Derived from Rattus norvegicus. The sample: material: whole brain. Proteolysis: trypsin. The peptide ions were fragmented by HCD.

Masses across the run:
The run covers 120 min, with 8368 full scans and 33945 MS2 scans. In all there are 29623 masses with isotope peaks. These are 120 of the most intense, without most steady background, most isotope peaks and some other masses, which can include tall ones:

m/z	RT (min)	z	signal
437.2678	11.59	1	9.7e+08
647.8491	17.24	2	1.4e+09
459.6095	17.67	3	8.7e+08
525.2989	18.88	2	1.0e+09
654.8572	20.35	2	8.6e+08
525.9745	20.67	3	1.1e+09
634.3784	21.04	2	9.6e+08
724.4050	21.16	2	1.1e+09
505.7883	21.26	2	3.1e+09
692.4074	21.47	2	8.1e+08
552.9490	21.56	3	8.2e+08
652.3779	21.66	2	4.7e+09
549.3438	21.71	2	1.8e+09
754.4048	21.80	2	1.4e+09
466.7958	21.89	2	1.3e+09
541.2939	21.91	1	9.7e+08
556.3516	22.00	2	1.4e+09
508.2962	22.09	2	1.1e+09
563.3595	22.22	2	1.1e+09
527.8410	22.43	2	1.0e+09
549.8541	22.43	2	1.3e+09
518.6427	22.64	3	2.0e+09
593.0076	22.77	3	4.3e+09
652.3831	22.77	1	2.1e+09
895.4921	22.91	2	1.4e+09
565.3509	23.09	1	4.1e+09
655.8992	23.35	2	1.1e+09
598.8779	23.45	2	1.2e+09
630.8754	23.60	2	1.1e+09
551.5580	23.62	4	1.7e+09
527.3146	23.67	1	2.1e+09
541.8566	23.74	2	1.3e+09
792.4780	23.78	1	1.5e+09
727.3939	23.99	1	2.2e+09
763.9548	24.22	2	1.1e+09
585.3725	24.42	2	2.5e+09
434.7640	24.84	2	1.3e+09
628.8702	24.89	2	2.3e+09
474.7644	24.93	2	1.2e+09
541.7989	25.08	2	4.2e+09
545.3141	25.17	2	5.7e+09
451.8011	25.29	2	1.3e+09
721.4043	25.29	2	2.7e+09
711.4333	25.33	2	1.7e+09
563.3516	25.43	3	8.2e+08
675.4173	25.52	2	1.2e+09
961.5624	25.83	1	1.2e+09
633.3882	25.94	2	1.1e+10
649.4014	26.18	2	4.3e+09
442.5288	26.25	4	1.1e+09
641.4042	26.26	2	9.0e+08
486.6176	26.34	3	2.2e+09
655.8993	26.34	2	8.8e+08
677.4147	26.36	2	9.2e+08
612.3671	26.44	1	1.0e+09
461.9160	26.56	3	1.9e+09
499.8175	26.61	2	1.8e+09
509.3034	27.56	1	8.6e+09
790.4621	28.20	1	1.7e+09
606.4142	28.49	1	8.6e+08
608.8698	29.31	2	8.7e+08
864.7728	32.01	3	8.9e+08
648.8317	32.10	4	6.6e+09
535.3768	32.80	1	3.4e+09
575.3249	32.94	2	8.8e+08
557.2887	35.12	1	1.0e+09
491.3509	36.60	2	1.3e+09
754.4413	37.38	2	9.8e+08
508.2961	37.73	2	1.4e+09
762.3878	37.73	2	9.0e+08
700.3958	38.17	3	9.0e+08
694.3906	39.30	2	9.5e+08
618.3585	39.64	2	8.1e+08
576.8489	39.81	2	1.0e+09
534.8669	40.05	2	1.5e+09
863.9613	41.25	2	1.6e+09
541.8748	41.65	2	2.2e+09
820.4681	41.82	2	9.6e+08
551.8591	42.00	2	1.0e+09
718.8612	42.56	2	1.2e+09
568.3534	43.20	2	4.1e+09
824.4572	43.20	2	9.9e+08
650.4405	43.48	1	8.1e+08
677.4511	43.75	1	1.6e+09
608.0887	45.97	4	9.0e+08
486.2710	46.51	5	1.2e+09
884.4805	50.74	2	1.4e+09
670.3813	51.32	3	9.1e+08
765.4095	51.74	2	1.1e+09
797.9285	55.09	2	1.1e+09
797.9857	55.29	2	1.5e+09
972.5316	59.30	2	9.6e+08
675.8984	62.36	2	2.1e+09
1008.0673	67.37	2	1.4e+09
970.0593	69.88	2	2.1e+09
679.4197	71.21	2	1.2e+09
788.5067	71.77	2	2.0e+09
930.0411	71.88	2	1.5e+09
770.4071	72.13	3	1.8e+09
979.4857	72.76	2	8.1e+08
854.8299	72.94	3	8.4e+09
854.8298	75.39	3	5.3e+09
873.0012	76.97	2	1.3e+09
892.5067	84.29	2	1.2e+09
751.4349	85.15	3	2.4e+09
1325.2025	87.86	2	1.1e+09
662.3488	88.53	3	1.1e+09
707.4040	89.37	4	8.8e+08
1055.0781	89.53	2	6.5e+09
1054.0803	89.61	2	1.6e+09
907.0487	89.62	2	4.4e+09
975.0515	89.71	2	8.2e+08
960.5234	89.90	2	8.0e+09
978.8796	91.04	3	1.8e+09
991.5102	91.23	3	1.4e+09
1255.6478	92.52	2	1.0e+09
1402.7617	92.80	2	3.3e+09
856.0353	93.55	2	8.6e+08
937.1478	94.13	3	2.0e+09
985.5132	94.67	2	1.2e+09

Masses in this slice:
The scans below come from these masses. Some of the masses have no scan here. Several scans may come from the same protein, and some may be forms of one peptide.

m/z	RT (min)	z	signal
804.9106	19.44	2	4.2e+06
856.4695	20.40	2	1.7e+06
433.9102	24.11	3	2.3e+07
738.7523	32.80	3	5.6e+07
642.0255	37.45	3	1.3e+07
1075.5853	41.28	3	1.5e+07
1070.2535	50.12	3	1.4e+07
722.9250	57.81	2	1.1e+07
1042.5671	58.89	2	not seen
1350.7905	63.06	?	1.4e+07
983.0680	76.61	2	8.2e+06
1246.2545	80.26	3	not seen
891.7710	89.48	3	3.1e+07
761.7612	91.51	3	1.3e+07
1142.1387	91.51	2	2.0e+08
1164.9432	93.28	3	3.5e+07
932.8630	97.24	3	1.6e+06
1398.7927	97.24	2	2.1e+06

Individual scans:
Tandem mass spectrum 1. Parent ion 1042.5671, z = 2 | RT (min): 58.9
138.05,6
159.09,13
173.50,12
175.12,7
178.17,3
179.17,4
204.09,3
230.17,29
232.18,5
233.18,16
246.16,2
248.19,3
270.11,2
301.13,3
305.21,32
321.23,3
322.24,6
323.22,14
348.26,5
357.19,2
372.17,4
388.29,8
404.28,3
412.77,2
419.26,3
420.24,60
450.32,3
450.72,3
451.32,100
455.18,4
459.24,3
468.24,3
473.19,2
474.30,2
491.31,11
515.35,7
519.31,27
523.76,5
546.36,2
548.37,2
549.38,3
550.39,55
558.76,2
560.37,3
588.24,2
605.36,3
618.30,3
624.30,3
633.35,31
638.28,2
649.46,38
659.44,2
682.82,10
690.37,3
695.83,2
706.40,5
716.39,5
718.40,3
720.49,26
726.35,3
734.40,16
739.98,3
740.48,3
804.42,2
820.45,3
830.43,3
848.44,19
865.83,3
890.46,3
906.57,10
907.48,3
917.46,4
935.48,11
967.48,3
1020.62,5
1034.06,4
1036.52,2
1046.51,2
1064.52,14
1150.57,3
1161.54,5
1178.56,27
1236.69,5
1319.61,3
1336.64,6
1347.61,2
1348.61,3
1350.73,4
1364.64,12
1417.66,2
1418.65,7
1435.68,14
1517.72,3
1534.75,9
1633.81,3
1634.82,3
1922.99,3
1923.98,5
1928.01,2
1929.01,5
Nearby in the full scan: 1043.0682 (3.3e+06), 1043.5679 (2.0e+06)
Annotation: 451.32 -> y1 +K[+304.2071], 550.39 -> y2 +V, 649.46 -> y3 +V, 720.49 -> y4 +A, 906.57 -> y5 +W, 1020.62 -> y6 +N, 1236.69 -> y8 +SE, 1350.73 -> y9 +N, 420.24 -> b1 +[+304.2071]-D, 519.31 -> b2 +V, 633.35 -> b3 +N, 734.40 -> b4 +T, 848.44 -> b5 +N, 935.48 -> b6 +S, 1064.52 -> b7 +E, 1178.56 -> b8 +N, 1364.64 -> b9 +W, 1435.68 -> b10 +A, 1534.75 -> b11 +V, 1633.81 -> b12 +V, 716.39 -> b4-H2O, 830.43 -> b5-H2O, 917.46 -> b6-H2O, 1046.51 -> b7-H2O, 1161.54 -> b8-NH3, 1347.61 -> b9-NH3, 1417.66 -> b10-H2O, 1418.65 -> b10-NH3, 1517.72 -> b11-NH3, 491.31 -> a2, 605.36 -> a3, 706.40 -> a4, 820.45 -> a5, 907.48 -> a6, 1036.52 -> a7, 1150.57 -> a8, 1336.64 -> a9, 1034.06 -> precursor-NH3++, 301.13 -> internal-NW, 357.19 -> internal-WAV, 372.17 -> internal-NWA, 159.09 -> immonium W, 305.21 -> tag ion, 1348.61 -> b9-NH3 13C, 1634.82 -> b12 13C
Suggested sequence: [+304.2071]-DVNTNSENWAVVK[+304.2071]
ID confidence: 99%
From: 3'-5' RNA helicase YTHDC2 (Ythdc2, A0A8I5ZKH1)

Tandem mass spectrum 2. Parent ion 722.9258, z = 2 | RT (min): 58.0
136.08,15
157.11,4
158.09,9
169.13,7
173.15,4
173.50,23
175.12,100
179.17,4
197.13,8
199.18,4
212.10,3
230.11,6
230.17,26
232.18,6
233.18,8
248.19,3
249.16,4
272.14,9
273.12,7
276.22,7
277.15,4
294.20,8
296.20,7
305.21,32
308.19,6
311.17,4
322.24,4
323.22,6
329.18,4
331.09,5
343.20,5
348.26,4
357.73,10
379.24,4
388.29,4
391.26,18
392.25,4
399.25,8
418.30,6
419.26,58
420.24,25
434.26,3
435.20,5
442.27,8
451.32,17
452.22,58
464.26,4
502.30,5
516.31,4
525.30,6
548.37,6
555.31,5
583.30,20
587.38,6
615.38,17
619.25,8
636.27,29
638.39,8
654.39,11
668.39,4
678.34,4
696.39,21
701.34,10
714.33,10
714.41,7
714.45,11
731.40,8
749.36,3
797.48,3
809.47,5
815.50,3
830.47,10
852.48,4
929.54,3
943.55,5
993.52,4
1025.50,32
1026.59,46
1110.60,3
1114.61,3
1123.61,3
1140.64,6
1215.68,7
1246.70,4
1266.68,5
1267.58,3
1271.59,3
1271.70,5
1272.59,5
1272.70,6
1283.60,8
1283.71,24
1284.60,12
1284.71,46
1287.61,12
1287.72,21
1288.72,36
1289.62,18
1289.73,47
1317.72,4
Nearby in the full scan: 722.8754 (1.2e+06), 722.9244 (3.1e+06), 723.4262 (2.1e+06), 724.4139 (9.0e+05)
Annotation: 175.12 -> y1 +R, 502.30 -> y4 +LVD, 731.40 -> y6 +TQ, 830.47 -> y7 +V, 929.54 -> y8 +V, 1026.59 -> y9 +P, 419.26 -> b1 +[+304.2071]-N, 516.31 -> b2 +P, 615.38 -> b3 +V, 714.45 -> b4 +V, 815.50 -> b5 +T, 943.55 -> b6 +Q, 157.11 -> y1-H2O, 158.09 -> y1-NH3, 272.14 -> y2-H2O, 273.12 -> y2-NH3, 797.48 -> b5-H2O, 391.26 -> a1, 587.38 -> a3, 714.41 -> precursor-NH3++, 296.20 -> internal-PVV, 311.17 -> internal-VTQ-H2O, 329.18 -> internal-VTQ, 343.20 -> internal-TQL, 525.30 -> internal-PVVTQ, 638.39 -> internal-PVVTQL, 305.21 -> tag ion
Suggested sequence: [+304.2071]-NPVVTQLVDR
ID confidence: 99%
From: Carboxypeptidase D (Cpd, Q9JHW1)

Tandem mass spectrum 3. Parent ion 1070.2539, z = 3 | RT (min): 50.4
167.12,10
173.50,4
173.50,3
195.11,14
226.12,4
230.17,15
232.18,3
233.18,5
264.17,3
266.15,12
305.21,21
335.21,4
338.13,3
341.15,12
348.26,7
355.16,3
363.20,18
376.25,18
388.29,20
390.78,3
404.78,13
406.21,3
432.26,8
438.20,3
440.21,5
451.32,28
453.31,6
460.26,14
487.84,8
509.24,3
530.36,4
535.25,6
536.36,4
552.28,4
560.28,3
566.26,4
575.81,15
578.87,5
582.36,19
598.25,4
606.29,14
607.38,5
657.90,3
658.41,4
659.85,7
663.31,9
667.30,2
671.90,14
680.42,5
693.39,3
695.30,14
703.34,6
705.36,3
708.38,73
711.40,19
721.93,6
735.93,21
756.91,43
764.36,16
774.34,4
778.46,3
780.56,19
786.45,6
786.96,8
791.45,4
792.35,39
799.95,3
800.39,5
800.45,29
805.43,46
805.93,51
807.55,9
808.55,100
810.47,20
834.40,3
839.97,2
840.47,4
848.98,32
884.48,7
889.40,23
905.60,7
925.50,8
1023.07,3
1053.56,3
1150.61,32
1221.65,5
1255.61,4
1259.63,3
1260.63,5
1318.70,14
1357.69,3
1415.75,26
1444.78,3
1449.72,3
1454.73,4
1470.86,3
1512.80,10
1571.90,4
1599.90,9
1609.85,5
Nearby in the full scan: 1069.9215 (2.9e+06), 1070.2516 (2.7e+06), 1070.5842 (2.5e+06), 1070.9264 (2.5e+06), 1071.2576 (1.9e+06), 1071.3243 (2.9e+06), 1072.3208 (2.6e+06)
Annotation: 451.32 -> y1 +K[+304.2071], 582.36 -> y2 +M, 711.40 -> y3 +E, 810.47 -> y4 +V, 925.50 -> y5 +D, 1053.56 -> y6 +Q, 1150.61 -> y7 +P, 575.81 -> y7++, 1221.65 -> y8 +A, 1318.70 -> y9 +P, 659.85 -> y9++, 1415.75 -> y10 +P, 708.38 -> y10++, 1512.80 -> y11 +P, 756.91 -> y11++, 1609.85 -> y12 +P, 805.43 -> y12++, 376.25 -> b1 +[+304.2071]-A, 808.55 -> b2 +K[+304.2071], 404.78 -> b2++, 905.60 -> b3 +P, 453.31 -> b3++, 578.87 -> b6++ +PPG, 607.38 -> b7++ +G, 671.90 -> b8++ +E, 1470.86 -> b9 +Q, 735.93 -> b9++, 1599.90 -> b10 +E, 800.45 -> b10++, 848.98 -> b11++ +P, 693.39 -> y3-H2O, 791.45 -> b10-H2O++, 839.97 -> b11-H2O++, 840.47 -> b11-NH3++, 348.26 -> a1, 780.56 -> a2, 1571.90 -> a10, 167.12 -> internal-PP-CO, 195.11 -> internal-PP, 226.12 -> internal-PQ, 266.15 -> internal-PPA, 341.15 -> internal-PQD, 355.16 -> internal-QEP, 363.20 -> internal-PPPA, 406.21 -> internal-PPPGG, 438.20 -> internal-PPGGE, 440.21 -> internal-PQDV, 460.26 -> internal-PPPPA, 509.24 -> internal-PAPQD, 530.36 -> internal-K[+304.2071]P, 535.25 -> internal-PPPGGE, 566.26 -> internal-PPGGEQ, 598.25 -> internal-PGGEQE, 606.29 -> internal-PPAPQD, 305.21 -> tag ion, 805.93 -> y12++ 13C
Suggested sequence: [+304.2071]-AK[+304.2071]PPPGGEQEPPPPAPQDVEMK[+304.2071]
ID confidence: 99%
From: 26S proteasome non-ATPase regulatory subunit 3 (Psmd3, A6HIT6)

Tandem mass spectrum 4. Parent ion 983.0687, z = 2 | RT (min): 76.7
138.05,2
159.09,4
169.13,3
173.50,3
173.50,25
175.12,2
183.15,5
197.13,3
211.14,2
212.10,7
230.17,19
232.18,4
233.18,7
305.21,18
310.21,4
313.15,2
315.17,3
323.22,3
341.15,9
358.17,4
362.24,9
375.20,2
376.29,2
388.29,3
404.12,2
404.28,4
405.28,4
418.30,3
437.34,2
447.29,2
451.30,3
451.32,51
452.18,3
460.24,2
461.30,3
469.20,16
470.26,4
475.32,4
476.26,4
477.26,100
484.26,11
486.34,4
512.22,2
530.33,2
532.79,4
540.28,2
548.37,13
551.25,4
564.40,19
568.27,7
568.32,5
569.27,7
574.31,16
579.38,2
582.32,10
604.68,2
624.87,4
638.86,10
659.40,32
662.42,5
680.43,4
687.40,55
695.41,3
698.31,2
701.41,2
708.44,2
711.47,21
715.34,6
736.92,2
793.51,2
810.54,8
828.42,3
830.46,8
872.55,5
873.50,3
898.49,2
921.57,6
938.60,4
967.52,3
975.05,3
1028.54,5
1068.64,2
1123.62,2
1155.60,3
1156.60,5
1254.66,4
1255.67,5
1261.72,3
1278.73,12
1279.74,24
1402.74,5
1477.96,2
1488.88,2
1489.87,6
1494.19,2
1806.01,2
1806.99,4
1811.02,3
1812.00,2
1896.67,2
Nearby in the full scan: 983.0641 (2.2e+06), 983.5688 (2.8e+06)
Annotation: 451.32 -> y1 +K[+304.2071], 564.40 -> y2 +I, 711.47 -> y3 +F, 810.54 -> y4 +V, 938.60 -> y5 +Q, 1278.73 -> y8 +PNE, 1488.88 -> y10 +PI, 362.24 -> b1 +[+304.2071]-G, 477.26 -> b2 +D, 574.31 -> b3 +P, 687.40 -> b4 +I, 898.49 -> b6 +PN, 1155.60 -> b8 +EQ, 1254.66 -> b9 +V, 793.51 -> y4-NH3, 921.57 -> y5-NH3, 1261.72 -> y8-NH3, 659.40 -> a4, 183.15 -> internal-PI-CO, 211.14 -> internal-PI, 212.10 -> internal-PN, 341.15 -> internal-PNE, 375.20 -> internal-QVF, 469.20 -> internal-PNEQ, 568.27 -> internal-PNEQV, 715.34 -> internal-PNEQVF, 305.21 -> tag ion, 1255.67 -> b9 13C
Suggested sequence: [+304.2071]-GDPIPNEQVFIK[+304.2071]
ID confidence: 99%
From: Murinoglobulin-1 (Mug1, Q03626) (or a close relative)

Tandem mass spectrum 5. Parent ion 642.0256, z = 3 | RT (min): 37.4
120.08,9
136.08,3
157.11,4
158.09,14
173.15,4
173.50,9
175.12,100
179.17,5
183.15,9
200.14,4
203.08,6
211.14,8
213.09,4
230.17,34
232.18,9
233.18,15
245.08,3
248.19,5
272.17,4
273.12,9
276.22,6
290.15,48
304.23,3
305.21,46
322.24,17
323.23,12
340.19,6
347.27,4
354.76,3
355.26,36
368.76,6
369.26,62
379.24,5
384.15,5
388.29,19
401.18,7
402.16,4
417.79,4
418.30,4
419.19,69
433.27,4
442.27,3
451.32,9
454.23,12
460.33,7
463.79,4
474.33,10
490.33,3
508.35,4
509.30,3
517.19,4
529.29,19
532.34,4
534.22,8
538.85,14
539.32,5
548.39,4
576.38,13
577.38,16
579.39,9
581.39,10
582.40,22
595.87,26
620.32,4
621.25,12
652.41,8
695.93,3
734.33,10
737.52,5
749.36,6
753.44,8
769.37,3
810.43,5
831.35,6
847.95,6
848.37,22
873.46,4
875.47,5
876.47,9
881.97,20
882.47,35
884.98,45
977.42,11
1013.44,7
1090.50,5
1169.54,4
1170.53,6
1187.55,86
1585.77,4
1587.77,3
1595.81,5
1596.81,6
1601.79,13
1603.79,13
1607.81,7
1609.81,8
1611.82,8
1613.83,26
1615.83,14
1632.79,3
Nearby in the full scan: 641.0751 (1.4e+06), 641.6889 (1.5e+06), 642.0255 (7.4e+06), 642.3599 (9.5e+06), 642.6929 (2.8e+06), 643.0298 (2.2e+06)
Annotation: 175.12 -> y1 +R, 290.15 -> y2 +D, 419.19 -> y3 +E, 534.22 -> y4 +D, 621.25 -> y5 +S, 734.33 -> y6 +L, 848.37 -> y7 +N, 977.42 -> y8 +E, 1090.50 -> y9 +L, 1187.55 -> y10 +P, 737.52 -> b1 +[+304.2071]-K[+304.2071], 369.26 -> b1++, 417.79 -> b2++ +P, 474.33 -> b3++ +L, 538.85 -> b4++ +E, 595.87 -> b5++ +N, 652.41 -> b6++ +L, 695.93 -> b7++ +S, 753.44 -> b8++ +D, 875.47 -> b10++ +ED, 157.11 -> y1-H2O, 158.09 -> y1-NH3, 273.12 -> y2-NH3, 401.18 -> y3-H2O, 402.16 -> y3-NH3, 517.19 -> y4-NH3, 831.35 -> y7-NH3, 1169.54 -> y10-H2O, 1170.53 -> y10-NH3, 183.15 -> internal-PL-CO, 211.14 -> internal-PL, 245.08 -> internal-DE, 340.19 -> internal-PLE, 454.23 -> internal-PLEN, 305.21 -> tag ion
Suggested sequence: [+304.2071]-K[+304.2071]PLENLSDEDR
ID confidence: 99%
From: Formin-like 2 (Fmnl2, A0ABK0LBX3)

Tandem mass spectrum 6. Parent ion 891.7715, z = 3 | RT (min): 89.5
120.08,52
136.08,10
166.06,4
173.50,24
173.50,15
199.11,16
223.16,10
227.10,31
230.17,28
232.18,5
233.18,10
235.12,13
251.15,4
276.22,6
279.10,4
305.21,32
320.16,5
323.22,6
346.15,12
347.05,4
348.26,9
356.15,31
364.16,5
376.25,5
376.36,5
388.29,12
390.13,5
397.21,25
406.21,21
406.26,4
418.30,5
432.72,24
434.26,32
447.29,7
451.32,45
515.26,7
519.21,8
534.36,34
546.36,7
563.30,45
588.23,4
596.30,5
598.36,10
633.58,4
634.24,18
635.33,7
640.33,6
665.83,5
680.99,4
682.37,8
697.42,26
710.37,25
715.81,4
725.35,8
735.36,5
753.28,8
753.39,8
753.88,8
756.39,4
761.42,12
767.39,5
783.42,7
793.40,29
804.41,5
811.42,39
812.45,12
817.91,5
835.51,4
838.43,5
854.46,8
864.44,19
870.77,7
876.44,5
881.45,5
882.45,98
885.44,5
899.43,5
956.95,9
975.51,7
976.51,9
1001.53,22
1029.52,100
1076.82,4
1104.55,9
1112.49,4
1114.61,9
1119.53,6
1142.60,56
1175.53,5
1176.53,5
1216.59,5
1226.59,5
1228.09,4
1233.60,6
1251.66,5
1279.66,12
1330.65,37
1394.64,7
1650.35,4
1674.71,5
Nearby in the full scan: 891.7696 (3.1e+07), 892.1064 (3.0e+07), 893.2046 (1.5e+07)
Annotation: 451.32 -> y1 +K[+304.2071], 598.36 -> y2 +M[+15.9949], 761.42 -> y3 +Y, 876.44 -> y4 +D, 1394.64 -> y8, 434.26 -> b1 +[+304.2071]-E, 563.30 -> b2 +E, 710.37 -> b3 +F, 811.42 -> b4 +T, 882.45 -> b5 +A, 1029.52 -> b6 +F, 1142.60 -> b7 +L, 1279.66 -> b8 +H, 640.33 -> b8++, 753.39 -> b10++ +PE, 817.91 -> b11++ +E, 899.43 -> b12++ +Y, 956.95 -> b13++ +D, 534.36 -> y2-CH4SO, 697.42 -> y3-CH4SO, 812.45 -> y4-CH4SO, 975.51 -> y5-CH4SO, 1104.55 -> y6-CH4SO, 1233.60 -> y7-CH4SO, 1330.65 -> y8-CH4SO, 793.40 -> b4-H2O, 864.44 -> b5-H2O, 406.26 -> a1, 682.37 -> a3, 783.42 -> a4, 854.46 -> a5, 1001.53 -> a6, 1114.61 -> a7, 1251.66 -> a8, 199.11 -> internal-PE-CO, 223.16 -> internal-LH-CO, 227.10 -> internal-PE, 235.12 -> internal-HP, 251.15 -> internal-LH, 279.10 -> internal-YD, 320.16 -> internal-FTA, 346.15 -> internal-HPE-H2O, 356.15 -> internal-PEE, 364.16 -> internal-HPE, 519.21 -> internal-PEEY, 634.24 -> internal-PEEYD, 120.08 -> immonium F, 136.08 -> immonium Y, 305.21 -> tag ion, 753.88 -> b10++ 13C, 976.51 -> y5-CH4SO 13C
Suggested sequence: [+304.2071]-EEFTAFLHPEEYDYM[+15.9949]K[+304.2071]
ID confidence: 99%
From: Calumenin (Calu, O35783)

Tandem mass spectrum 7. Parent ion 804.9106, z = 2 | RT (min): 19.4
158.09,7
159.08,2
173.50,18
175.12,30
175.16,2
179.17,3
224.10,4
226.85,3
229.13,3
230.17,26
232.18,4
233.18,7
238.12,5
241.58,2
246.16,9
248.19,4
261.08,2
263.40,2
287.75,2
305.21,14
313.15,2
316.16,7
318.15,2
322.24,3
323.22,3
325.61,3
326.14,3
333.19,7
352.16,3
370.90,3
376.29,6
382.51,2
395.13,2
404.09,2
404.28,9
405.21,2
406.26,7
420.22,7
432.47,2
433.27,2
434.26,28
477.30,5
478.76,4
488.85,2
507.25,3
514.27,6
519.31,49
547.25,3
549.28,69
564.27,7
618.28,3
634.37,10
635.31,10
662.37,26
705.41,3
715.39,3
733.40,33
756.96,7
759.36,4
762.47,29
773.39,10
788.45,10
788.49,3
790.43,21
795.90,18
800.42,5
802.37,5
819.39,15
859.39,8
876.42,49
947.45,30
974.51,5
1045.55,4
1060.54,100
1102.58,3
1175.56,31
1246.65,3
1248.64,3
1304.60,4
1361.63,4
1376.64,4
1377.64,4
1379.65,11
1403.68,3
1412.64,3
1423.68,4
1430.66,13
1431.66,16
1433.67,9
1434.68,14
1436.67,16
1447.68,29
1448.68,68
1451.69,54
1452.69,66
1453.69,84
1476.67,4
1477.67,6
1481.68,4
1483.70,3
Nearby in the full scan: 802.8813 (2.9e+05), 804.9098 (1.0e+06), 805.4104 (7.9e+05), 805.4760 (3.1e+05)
Annotation: 175.12 -> y1 +R, 246.16 -> y2 +A, 333.19 -> y3 +S, 420.22 -> y4 +S, 507.25 -> y5 +S, 564.27 -> y6 +G, 635.31 -> y7 +A, 819.39 -> y9 +PS, 876.42 -> y10 +G, 947.45 -> y11 +A, 1060.54 -> y12 +L, 1175.56 -> y13 +D, 434.26 -> b1 +[+304.2071]-E, 549.28 -> b2 +D, 662.37 -> b3 +L, 733.40 -> b4 +A, 790.43 -> b5 +G, 974.51 -> b7 +PS, 1045.55 -> b8 +A, 1102.58 -> b9 +G, 158.09 -> y1-NH3, 229.13 -> y2-NH3, 316.16 -> y3-NH3, 547.25 -> y6-NH3, 618.28 -> y7-NH3, 802.37 -> y9-NH3, 859.39 -> y10-NH3, 715.39 -> b4-H2O, 406.26 -> a1, 634.37 -> a3, 705.41 -> a4, 795.90 -> precursor-H2O++, 159.08 -> internal-SA, 313.15 -> internal-AGPS, 305.21 -> tag ion
Suggested sequence: [+304.2071]-EDLAGPSAGSSSAR
ID confidence: 99%
From: Ras-specific guanine nucleotide-releasing factor RalGPS1 (Ralgps1, D3ZLR4)

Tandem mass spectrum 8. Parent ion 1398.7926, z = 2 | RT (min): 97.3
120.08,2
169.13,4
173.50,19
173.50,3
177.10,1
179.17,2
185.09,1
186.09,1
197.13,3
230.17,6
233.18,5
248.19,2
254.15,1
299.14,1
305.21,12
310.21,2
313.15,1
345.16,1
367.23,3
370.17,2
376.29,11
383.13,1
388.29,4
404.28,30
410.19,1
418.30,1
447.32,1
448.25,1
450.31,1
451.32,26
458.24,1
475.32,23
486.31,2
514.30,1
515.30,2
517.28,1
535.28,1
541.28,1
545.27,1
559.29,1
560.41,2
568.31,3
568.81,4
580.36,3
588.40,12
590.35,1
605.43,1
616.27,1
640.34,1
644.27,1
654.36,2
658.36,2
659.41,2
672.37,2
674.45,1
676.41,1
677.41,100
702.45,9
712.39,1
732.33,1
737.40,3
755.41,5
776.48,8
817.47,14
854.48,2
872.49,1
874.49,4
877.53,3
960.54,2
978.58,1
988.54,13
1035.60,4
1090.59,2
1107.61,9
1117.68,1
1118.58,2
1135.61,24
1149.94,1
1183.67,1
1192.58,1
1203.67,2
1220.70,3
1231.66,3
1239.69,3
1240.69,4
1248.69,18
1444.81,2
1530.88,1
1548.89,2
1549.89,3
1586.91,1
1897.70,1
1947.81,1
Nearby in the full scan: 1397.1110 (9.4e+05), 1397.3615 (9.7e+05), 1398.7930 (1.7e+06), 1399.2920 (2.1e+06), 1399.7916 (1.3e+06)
Annotation: 451.32 -> y1 +K[+304.2071], 580.36 -> y2 +E, 677.41 -> y3 +P, 776.48 -> y4 +V, 877.53 -> y5 +T, 978.58 -> y6 +T, 1035.60 -> y7 +G, 1239.69 -> y9 +GF, 1548.89 -> y12 +PVL, 404.28 -> b1 +[+304.2071]-V, 475.32 -> b2 +A, 588.40 -> b3 +L, 702.45 -> b4 +N, 817.47 -> b5 +D, 874.49 -> b6 +G, 988.54 -> b7 +N, 1135.61 -> b8 +F, 1248.69 -> b9 +I, 1444.81 -> b11 +PV, 659.41 -> y3-H2O, 1530.88 -> y12-H2O, 1118.58 -> b8-NH3, 1231.66 -> b9-NH3, 376.29 -> a1, 447.32 -> a2, 560.41 -> a3, 674.45 -> a4, 960.54 -> a7, 1107.61 -> a8, 1220.70 -> a9, 169.13 -> internal-PV-CO, 197.13 -> internal-PV, 310.21 -> internal-IPV, 367.23 -> internal-PVLG, 514.30 -> internal-PVLGF, 120.08 -> immonium F, 305.21 -> tag ion, 1240.69 -> y9 13C
Suggested sequence: [+304.2071]-VALNDGNFIPVLGFGTTVPEK[+304.2071]
ID confidence: 99%
From: 3-alpha-hydroxysteroid dehydrogenase (Akr1c9, P23457)

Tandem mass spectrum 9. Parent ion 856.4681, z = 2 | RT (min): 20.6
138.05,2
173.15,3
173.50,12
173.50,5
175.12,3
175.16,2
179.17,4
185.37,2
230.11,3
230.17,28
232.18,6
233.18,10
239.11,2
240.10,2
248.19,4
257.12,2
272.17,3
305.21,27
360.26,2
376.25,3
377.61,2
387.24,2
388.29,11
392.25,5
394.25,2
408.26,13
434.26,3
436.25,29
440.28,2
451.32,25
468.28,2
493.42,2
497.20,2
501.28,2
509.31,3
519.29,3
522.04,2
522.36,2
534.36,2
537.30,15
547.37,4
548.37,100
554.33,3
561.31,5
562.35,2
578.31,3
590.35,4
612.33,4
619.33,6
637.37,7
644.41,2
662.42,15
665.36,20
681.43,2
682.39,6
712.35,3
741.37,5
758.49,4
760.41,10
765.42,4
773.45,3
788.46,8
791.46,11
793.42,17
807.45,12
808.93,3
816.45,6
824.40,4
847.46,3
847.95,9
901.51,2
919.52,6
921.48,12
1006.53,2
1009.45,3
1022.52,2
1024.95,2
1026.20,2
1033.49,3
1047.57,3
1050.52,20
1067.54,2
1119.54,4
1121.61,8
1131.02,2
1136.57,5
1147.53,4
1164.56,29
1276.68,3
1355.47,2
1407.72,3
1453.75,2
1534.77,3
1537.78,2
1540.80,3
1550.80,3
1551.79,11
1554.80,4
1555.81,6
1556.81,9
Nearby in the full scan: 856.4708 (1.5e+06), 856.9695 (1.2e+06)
Annotation: 451.32 -> y1 +K[+304.2071], 548.37 -> y2 +P, 662.42 -> y3 +N, 791.46 -> y4 +E, 919.52 -> y5 +Q, 1047.57 -> y6 +Q, 1276.68 -> y8 +TQ, 436.25 -> b1 +[+304.2071]-M, 537.30 -> b2 +T, 665.36 -> b3 +Q, 793.42 -> b4 +Q, 921.48 -> b5 +Q, 1050.52 -> b6 +E, 1164.56 -> b7 +N, 644.41 -> y3-H2O, 773.45 -> y4-H2O, 901.51 -> y5-H2O, 519.29 -> b2-H2O, 1033.49 -> b6-NH3, 1147.53 -> b7-NH3, 408.26 -> a1, 509.31 -> a2, 637.37 -> a3, 765.42 -> a4, 1022.52 -> a6, 1136.57 -> a7, 847.46 -> precursor-H2O++, 847.95 -> precursor-NH3++, 230.11 -> internal-TQ, 257.12 -> internal-QQ, 305.21 -> tag ion
Suggested sequence: [+304.2071]-MTQQQENPK[+304.2071]
ID confidence: 99%
From: Protein flightless-1 homolog (Flii, Q5RKI5)

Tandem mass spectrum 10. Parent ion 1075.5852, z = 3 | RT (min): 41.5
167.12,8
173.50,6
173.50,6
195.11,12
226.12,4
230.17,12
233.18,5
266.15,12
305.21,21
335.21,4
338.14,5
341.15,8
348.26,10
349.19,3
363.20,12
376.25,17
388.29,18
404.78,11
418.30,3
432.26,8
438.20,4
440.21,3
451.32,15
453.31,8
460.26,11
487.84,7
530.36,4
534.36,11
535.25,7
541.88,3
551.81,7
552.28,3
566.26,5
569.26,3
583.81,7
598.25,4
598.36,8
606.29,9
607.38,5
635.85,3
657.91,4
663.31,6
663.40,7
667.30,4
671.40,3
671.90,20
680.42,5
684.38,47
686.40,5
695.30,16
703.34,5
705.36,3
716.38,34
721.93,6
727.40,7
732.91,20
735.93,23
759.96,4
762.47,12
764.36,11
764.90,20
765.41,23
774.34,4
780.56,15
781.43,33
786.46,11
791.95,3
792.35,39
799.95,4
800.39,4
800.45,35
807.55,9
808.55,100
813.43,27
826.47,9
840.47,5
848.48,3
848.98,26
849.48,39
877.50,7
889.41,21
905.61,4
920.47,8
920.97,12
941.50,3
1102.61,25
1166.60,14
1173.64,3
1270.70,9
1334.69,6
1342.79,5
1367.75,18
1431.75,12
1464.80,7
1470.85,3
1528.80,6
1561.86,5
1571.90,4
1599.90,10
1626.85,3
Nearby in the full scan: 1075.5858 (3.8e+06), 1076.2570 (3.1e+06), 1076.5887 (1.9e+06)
Compared with scan 3, the neutral mass is about 15.99 Da heavier. The peaks in common include scan 3's b7++, b8++, b9, b9++, b10, b10++, b11++ and y1. Shifted by that mass: scan 3's y2 to 598.36, y3 to 727.40, y4 to 826.47, y5 to 941.50, y7 to 1166.60.
Annotation: 451.32 -> y1 +K[+304.2071], 598.36 -> y2 +M[+15.9949], 727.40 -> y3 +E, 826.47 -> y4 +V, 941.50 -> y5 +D, 1166.60 -> y7 +PQ, 583.81 -> y7++, 1334.69 -> y9 +PA, 1431.75 -> y10 +P, 716.38 -> y10++, 1528.80 -> y11 +P, 764.90 -> y11++, 813.43 -> y12++ +P, 376.25 -> b1 +[+304.2071]-A, 808.55 -> b2 +K[+304.2071], 404.78 -> b2++, 905.61 -> b3 +P, 453.31 -> b3++, 607.38 -> b7++, 1342.79 -> b8 +E, 671.90 -> b8++, 1470.85 -> b9 +Q, 735.93 -> b9++, 1599.90 -> b10 +E, 800.45 -> b10++, 848.98 -> b11++ +P, 534.36 -> y2-CH4SO, 663.40 -> y3-CH4SO, 762.47 -> y4-CH4SO, 877.50 -> y5-CH4SO, 1102.61 -> y7-CH4SO, 551.81 -> y7-CH4SO++, 1173.64 -> y8-CH4SO, 1270.70 -> y9-CH4SO, 1367.75 -> y10-CH4SO, 684.38 -> y10-CH4SO++, 1464.80 -> y11-CH4SO, 732.91 -> y11-CH4SO++, 1561.86 -> y12-CH4SO, 781.43 -> y12-CH4SO++, 840.47 -> b11-NH3++, 348.26 -> a1, 780.56 -> a2, 1571.90 -> a10, 167.12 -> internal-PP-CO, 195.11 -> internal-PP, 226.12 -> internal-PQ, 266.15 -> internal-PPA, 341.15 -> internal-PQD, 349.19 -> internal-PPPG, 363.20 -> internal-PPPA, 438.20 -> internal-PPGGE, 440.21 -> internal-PQDV, 460.26 -> internal-PPPPA, 530.36 -> internal-K[+304.2071]P, 535.25 -> internal-PPPGGE, 566.26 -> internal-PPGGEQ, 569.26 -> internal-PQDVE, 598.25 -> internal-PGGEQE, 606.29 -> internal-PPAPQD, 305.21 -> tag ion, 765.41 -> y11++ 13C, 849.48 -> b11++ 13C
Suggested sequence: [+304.2071]-AK[+304.2071]PPPGGEQEPPPPAPQDVEM[+15.9949]K[+304.2071]
ID confidence: 99%
From: 26S proteasome non-ATPase regulatory subunit 3 (Psmd3, A6HIT6)

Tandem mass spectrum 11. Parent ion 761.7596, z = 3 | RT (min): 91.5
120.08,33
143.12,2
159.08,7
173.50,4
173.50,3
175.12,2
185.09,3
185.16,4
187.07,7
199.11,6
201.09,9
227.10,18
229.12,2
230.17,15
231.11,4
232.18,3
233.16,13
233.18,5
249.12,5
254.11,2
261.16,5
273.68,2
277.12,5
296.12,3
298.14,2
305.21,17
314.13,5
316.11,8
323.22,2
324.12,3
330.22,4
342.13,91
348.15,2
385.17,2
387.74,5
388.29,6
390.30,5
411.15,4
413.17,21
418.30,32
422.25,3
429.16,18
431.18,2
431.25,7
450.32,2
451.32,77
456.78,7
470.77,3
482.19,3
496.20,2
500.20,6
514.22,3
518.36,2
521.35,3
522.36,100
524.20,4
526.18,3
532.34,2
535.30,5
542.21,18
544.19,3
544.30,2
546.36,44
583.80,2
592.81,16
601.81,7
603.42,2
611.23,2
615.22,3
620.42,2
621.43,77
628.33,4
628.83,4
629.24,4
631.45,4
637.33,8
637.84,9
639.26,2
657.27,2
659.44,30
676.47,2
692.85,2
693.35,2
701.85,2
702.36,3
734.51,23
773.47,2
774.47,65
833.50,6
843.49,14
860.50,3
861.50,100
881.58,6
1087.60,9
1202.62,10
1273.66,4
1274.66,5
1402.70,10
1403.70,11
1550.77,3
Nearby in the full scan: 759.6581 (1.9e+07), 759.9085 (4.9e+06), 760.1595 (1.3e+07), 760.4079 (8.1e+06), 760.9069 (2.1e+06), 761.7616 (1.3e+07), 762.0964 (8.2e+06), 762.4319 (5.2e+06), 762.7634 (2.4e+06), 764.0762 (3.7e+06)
Annotation: 451.32 -> y1 +K[+304.2071], 522.36 -> y2 +A, 621.43 -> y3 +V, 734.51 -> y4 +I, 881.58 -> y5 +F, 418.30 -> b1 +[+304.2071]-L, 546.36 -> b2 +Q, 659.44 -> b3 +L, 774.47 -> b4 +D, 861.50 -> b5 +S, 1087.60 -> b7 +PE, 1202.62 -> b8 +D, 1273.66 -> b9 +A, 1402.70 -> b10 +E, 603.42 -> y3-H2O, 843.49 -> b5-H2O, 390.30 -> a1, 518.36 -> a2, 631.45 -> a3, 833.50 -> a5, 159.08 -> internal-DA-CO, 185.09 -> internal-SP, 187.07 -> internal-DA, 199.11 -> internal-PE-CO, 201.09 -> internal-AE, 227.10 -> internal-PE, 229.12 -> internal-LD, 233.16 -> internal-FI-CO, 249.12 -> internal-EF-CO, 261.16 -> internal-FI, 277.12 -> internal-EF, 296.12 -> internal-SPE-H2O, 314.13 -> internal-SPE, 316.11 -> internal-EDA, 324.12 -> internal-PED-H2O, 342.13 -> internal-PED, 348.15 -> internal-AEF, 413.17 -> internal-PEDA, 429.16 -> internal-DSPE, 542.21 -> internal-PEDAE, 120.08 -> immonium F, 305.21 -> tag ion, 1274.66 -> b9 13C, 1403.70 -> b10 13C
Suggested sequence: [+304.2071]-LQLDSPEDAEFIVAK[+304.2071]
ID confidence: 99%
From: 26S proteasome non-ATPase regulatory subunit 3 (Psmd3, A6HIT6)

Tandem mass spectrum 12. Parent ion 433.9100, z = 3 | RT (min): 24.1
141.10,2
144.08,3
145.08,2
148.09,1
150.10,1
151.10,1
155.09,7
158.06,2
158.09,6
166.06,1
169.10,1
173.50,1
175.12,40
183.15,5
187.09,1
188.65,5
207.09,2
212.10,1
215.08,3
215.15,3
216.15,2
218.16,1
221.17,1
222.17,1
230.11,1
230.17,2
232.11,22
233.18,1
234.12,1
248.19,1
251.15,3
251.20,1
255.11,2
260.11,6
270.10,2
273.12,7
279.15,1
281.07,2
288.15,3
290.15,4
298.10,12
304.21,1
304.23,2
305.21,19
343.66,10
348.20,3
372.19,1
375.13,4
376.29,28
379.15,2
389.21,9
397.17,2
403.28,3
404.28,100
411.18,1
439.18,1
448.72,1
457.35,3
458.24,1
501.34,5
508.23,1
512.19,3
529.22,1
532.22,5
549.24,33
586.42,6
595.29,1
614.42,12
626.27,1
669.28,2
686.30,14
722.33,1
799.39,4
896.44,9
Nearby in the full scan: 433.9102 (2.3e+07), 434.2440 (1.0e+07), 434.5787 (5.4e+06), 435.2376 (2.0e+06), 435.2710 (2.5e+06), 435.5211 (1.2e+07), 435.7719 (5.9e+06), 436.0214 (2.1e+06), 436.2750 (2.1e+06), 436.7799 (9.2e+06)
Annotation: 175.12 -> y1 +R, 290.15 -> y2 +D, 389.21 -> y3 +V, 549.24 -> y4 +C[+57.0215], 686.30 -> y5 +H, 343.66 -> y5++, 799.39 -> y6 +L, 896.44 -> y7 +P, 448.72 -> y7++, 404.28 -> b1 +[+304.2071]-V, 501.34 -> b2 +P, 614.42 -> b3 +L, 158.09 -> y1-NH3, 273.12 -> y2-NH3, 372.19 -> y3-NH3, 532.22 -> y4-NH3, 669.28 -> y5-NH3, 376.29 -> a1, 586.42 -> a3, 232.11 -> internal-C[+57.0215]V-CO, 251.15 -> internal-LH, 260.11 -> internal-C[+57.0215]V, 270.10 -> internal-HC[+57.0215]-CO, 298.10 -> internal-HC[+57.0215], 348.20 -> internal-PLH, 375.13 -> internal-C[+57.0215]VD, 397.17 -> internal-HC[+57.0215]V, 411.18 -> internal-LHC[+57.0215], 508.23 -> internal-PLHC[+57.0215], 512.19 -> internal-HC[+57.0215]VD, 722.33 -> internal-PLHC[+57.0215]VD, 305.21 -> tag ion
Suggested sequence: [+304.2071]-VPLHC[+57.0215]VDR
ID confidence: 99%
From: Nucleoporin 43 (Nup43, A0ABK0LHU0)

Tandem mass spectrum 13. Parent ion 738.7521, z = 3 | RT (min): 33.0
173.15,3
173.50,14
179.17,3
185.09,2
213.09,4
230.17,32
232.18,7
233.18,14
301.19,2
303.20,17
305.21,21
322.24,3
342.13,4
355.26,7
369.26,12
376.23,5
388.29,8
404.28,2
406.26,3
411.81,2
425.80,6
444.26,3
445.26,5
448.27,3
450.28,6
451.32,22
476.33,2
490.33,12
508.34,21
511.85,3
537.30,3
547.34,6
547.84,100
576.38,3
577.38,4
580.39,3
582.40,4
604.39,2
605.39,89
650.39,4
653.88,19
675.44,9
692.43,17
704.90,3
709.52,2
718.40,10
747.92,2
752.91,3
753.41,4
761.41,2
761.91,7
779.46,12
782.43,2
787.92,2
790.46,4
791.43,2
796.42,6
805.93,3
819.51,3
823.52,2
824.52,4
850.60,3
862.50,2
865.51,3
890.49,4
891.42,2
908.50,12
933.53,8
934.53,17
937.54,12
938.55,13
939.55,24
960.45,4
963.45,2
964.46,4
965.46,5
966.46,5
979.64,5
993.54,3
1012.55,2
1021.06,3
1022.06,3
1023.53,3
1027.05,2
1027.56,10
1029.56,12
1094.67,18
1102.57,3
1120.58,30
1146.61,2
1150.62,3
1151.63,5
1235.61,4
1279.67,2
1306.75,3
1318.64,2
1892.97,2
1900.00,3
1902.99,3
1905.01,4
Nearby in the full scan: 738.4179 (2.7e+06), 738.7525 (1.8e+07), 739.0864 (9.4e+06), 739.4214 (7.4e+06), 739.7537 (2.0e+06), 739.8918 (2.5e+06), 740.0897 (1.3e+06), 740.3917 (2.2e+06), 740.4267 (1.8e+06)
Annotation: 451.32 -> y1 +K[+304.2071], 508.34 -> y2 +G, 605.39 -> y3 +P, 303.20 -> y3++, 692.43 -> y4 +S, 779.46 -> y5 +S, 908.50 -> y6 +E, 1023.53 -> y7 +D, 1120.58 -> y8 +P, 1235.61 -> y9 +D, 369.26 -> b1++ +[+304.2071]-K[+304.2071], 850.60 -> b2 +L, 425.80 -> b2++, 979.64 -> b3 +E, 490.33 -> b3++, 1094.67 -> b4 +D, 547.84 -> b4++, 1306.75 -> b6 +PD, 653.88 -> b6++, 718.40 -> b7++ +E, 761.91 -> b8++ +S, 890.49 -> y6-H2O, 1102.57 -> y8-H2O, 752.91 -> b8-H2O++, 796.42 -> b9-H2O++, 709.52 -> a1, 185.09 -> internal-SP, 213.09 -> internal-DP, 342.13 -> internal-EDP, 305.21 -> tag ion, 753.41 -> b8-H2O++ 13C
Suggested sequence: [+304.2071]-K[+304.2071]LEDPDESSPGK[+304.2071]
ID confidence: 99%
From: Raftlin family member 2 (Rftn2, A0ABK0LKZ9)

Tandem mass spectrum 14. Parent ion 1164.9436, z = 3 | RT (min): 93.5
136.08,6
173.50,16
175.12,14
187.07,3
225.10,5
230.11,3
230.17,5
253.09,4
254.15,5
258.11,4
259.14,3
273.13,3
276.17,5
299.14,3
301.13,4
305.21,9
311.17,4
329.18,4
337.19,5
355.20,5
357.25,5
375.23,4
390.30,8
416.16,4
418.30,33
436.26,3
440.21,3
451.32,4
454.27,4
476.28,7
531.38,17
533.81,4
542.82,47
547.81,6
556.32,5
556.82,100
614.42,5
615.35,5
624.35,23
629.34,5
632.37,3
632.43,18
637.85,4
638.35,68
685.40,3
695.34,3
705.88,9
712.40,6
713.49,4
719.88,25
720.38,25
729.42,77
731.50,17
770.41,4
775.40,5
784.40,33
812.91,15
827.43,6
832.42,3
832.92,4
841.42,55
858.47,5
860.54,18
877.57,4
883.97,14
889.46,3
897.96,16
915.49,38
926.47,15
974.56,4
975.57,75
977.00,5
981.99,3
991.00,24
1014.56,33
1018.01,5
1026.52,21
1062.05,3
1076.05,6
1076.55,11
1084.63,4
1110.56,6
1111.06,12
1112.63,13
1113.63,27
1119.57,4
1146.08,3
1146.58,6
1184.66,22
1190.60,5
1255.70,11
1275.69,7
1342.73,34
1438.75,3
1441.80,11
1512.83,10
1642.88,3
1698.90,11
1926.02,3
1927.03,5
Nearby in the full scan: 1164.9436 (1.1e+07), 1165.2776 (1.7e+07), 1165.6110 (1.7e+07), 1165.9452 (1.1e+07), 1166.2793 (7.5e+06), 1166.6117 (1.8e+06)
Annotation: 175.12 -> y1 +R, 276.17 -> y2 +T, 375.23 -> y3 +V, 476.28 -> y4 +T, 632.37 -> y6 +GV, 729.42 -> y7 +P, 858.47 -> y8 +E, 915.49 -> y9 +G, 1014.56 -> y10 +V, 1113.63 -> y11 +V, 1184.66 -> y12 +A, 1255.70 -> y13 +A, 1342.73 -> y14 +S, 1441.80 -> y15 +V, 1512.83 -> y16 +A, 1698.90 -> y18 +GE, 1926.02 -> y21 +GGI, 418.30 -> b1 +[+304.2071]-I, 531.38 -> b2 +L, 632.43 -> b3 +T, 731.50 -> b4 +V, 860.54 -> b5 +E, 975.57 -> b6 +D, 1112.63 -> b7 +H, 556.82 -> b7++, 1275.69 -> b8 +Y, 638.35 -> b8++, 1438.75 -> b9 +Y, 719.88 -> b9++, 784.40 -> b10++ +E, 812.91 -> b11++ +G, 841.42 -> b12++ +G, 897.96 -> b13++ +I, 926.47 -> b14++ +G, 991.00 -> b15++ +E, 1026.52 -> b16++ +A, 1076.05 -> b17++ +V, 1119.57 -> b18++ +S, 1190.60 -> b20++ +AA, 259.14 -> y2-NH3, 615.35 -> y6-NH3, 712.40 -> y7-NH3, 614.42 -> b3-H2O, 713.49 -> b4-H2O, 547.81 -> b7-H2O++, 629.34 -> b8-H2O++, 775.40 -> b10-H2O++, 832.42 -> b12-H2O++, 981.99 -> b15-H2O++, 1110.56 -> b18-H2O++, 1146.08 -> b19-H2O++, 390.30 -> a1, 1084.63 -> a7, 187.07 -> internal-EG, 225.10 -> internal-DH-CO, 230.11 -> internal-SAA, 253.09 -> internal-DH, 254.15 -> internal-PGV, 258.11 -> internal-GEA, 273.13 -> internal-HY-CO, 301.13 -> internal-HY, 329.18 -> internal-AVSA, 355.20 -> internal-PGVT, 416.16 -> internal-DHY, 454.27 -> internal-PGVTV, 136.08 -> immonium Y, 305.21 -> tag ion, 720.38 -> b9++ 13C, 832.92 -> b12-H2O++ 13C, 1076.55 -> b17++ 13C, 1111.06 -> b18-H2O++ 13C, 1146.58 -> b19-H2O++ 13C, 1927.03 -> y21 13C
Suggested sequence: [+304.2071]-ILTVEDHYYEGGIGEAVSAAVVGEPGVTVTR
ID confidence: 99%
From: a variant or close relative of Transketolase (Tkt, P50137)

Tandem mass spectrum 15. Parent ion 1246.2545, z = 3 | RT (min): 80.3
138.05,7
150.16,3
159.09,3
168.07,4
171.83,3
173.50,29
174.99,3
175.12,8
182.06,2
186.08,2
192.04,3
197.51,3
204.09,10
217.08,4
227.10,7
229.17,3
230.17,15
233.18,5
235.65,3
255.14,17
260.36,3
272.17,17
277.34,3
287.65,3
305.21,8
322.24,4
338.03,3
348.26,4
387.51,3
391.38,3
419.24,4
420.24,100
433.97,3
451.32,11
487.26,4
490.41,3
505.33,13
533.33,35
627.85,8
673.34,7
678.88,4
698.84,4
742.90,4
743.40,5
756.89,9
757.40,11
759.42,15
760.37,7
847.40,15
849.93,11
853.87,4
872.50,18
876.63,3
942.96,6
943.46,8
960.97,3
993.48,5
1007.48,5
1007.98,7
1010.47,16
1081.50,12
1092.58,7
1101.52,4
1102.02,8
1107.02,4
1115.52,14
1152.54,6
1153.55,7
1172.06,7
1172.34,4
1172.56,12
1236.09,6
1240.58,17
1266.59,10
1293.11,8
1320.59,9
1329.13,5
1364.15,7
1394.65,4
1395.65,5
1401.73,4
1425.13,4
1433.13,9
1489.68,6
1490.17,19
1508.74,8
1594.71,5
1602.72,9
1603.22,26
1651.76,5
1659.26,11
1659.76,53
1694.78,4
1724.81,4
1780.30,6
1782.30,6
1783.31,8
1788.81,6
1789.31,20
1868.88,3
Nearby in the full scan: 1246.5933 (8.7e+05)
Annotation: 175.12 -> y1 +R, 272.17 -> y2 +P, 487.26 -> y4 +SQ, 673.34 -> y5 +W, 760.37 -> y6 +S, 847.40 -> y7 +S, 1010.47 -> y8 +Y, 1081.50 -> y9 +A, 1152.54 -> y10 +A, 1266.59 -> y11 +N, 1394.65 -> y12 +Q, 1433.13 -> y25++, 1489.68 -> y26++ +L, 1602.72 -> y28++ +PE, 1659.26 -> y29++ +I, 420.24 -> b1 +[+304.2071]-D, 533.33 -> b2 +I, 759.42 -> b4 +PE, 872.50 -> b5 +L, 627.85 -> b8++ +PER, 756.89 -> b10++ +EE, 849.93 -> b12++ +GE, 942.96 -> b14++ +GE, 1007.48 -> b15++ +E, 1115.52 -> b17++ +SE, 1172.06 -> b18++ +L, 1236.09 -> b19++ +Q, 1293.11 -> b20++ +N, 1364.15 -> b22++ +AA, 255.14 -> y2-NH3, 505.33 -> a2, 1240.58 -> precursor-NH3+++, 1868.88 -> precursor++, 217.08 -> internal-ES, 227.10 -> internal-PE, 159.09 -> immonium W, 305.21 -> tag ion, 757.40 -> b10++ 13C, 943.46 -> b14++ 13C, 1007.98 -> b15++ 13C, 1153.55 -> y10 13C, 1172.56 -> b18++ 13C, 1395.65 -> y12 13C, 1490.17 -> y26++ 13C, 1603.22 -> y28++ 13C
Suggested sequence: [+304.2071]-DIPELPEREEGEGEESELQNAAYSSWSQPR
ID confidence: 99%
From: Multiple PDZ domain protein (Mpdz, O55164)

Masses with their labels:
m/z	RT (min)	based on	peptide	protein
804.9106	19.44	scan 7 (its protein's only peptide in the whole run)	[+304.2071]-EDLAGPSAGSSSAR	Ralgps1 (rests on one peptide)
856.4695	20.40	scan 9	[+304.2071]-MTQQQENPK[+304.2071]	Flii
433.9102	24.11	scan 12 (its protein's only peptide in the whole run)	[+304.2071]-VPLHC[+57.0215]VDR	Nup43 (rests on one peptide)
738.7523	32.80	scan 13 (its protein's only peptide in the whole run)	[+304.2071]-K[+304.2071]LEDPDESSPGK[+304.2071]	Rftn2 (rests on one peptide)
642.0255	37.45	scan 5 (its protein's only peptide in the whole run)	[+304.2071]-K[+304.2071]PLENLSDEDR	Fmnl2 (rests on one peptide)
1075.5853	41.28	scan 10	[+304.2071]-AK[+304.2071]PPPGGEQEPPPPAPQDVEM[+15.9949]K[+304.2071]	Psmd3
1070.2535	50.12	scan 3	[+304.2071]-AK[+304.2071]PPPGGEQEPPPPAPQDVEMK[+304.2071]	Psmd3
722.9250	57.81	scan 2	[+304.2071]-NPVVTQLVDR	Cpd
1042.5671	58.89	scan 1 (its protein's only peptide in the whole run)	[+304.2071]-DVNTNSENWAVVK[+304.2071]	Ythdc2 (rests on one peptide)
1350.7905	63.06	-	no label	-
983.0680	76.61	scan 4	[+304.2071]-GDPIPNEQVFIK[+304.2071]	Mug1 (or a close relative)
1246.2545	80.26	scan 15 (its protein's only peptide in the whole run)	[+304.2071]-DIPELPEREEGEGEESELQNAAYSSWSQPR	Mpdz (rests on one peptide)
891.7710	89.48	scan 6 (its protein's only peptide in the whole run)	[+304.2071]-EEFTAFLHPEEYDYM[+15.9949]K[+304.2071]	Calu (rests on one peptide)
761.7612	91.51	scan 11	[+304.2071]-LQLDSPEDAEFIVAK[+304.2071]	Psmd3
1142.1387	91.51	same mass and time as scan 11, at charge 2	[+304.2071]-LQLDSPEDAEFIVAK[+304.2071]	Psmd3
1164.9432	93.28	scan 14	[+304.2071]-ILTVEDHYYEGGIGEAVSAAVVGEPGVTVTR	a variant or close relative of Tkt
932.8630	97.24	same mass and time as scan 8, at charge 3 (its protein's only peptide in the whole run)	[+304.2071]-VALNDGNFIPVLGFGTTVPEK[+304.2071]	Akr1c9 (rests on one peptide)
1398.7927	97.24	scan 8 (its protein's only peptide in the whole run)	[+304.2071]-VALNDGNFIPVLGFGTTVPEK[+304.2071]	Akr1c9 (rests on one peptide)

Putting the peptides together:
- Scans 3, 10 and 11: 2 peptides of 26S proteasome non-ATPase regulatory subunit 3 (Psmd3, A6HIT6). These scans cover residues 15-36 and 422-436 of its 530 residues.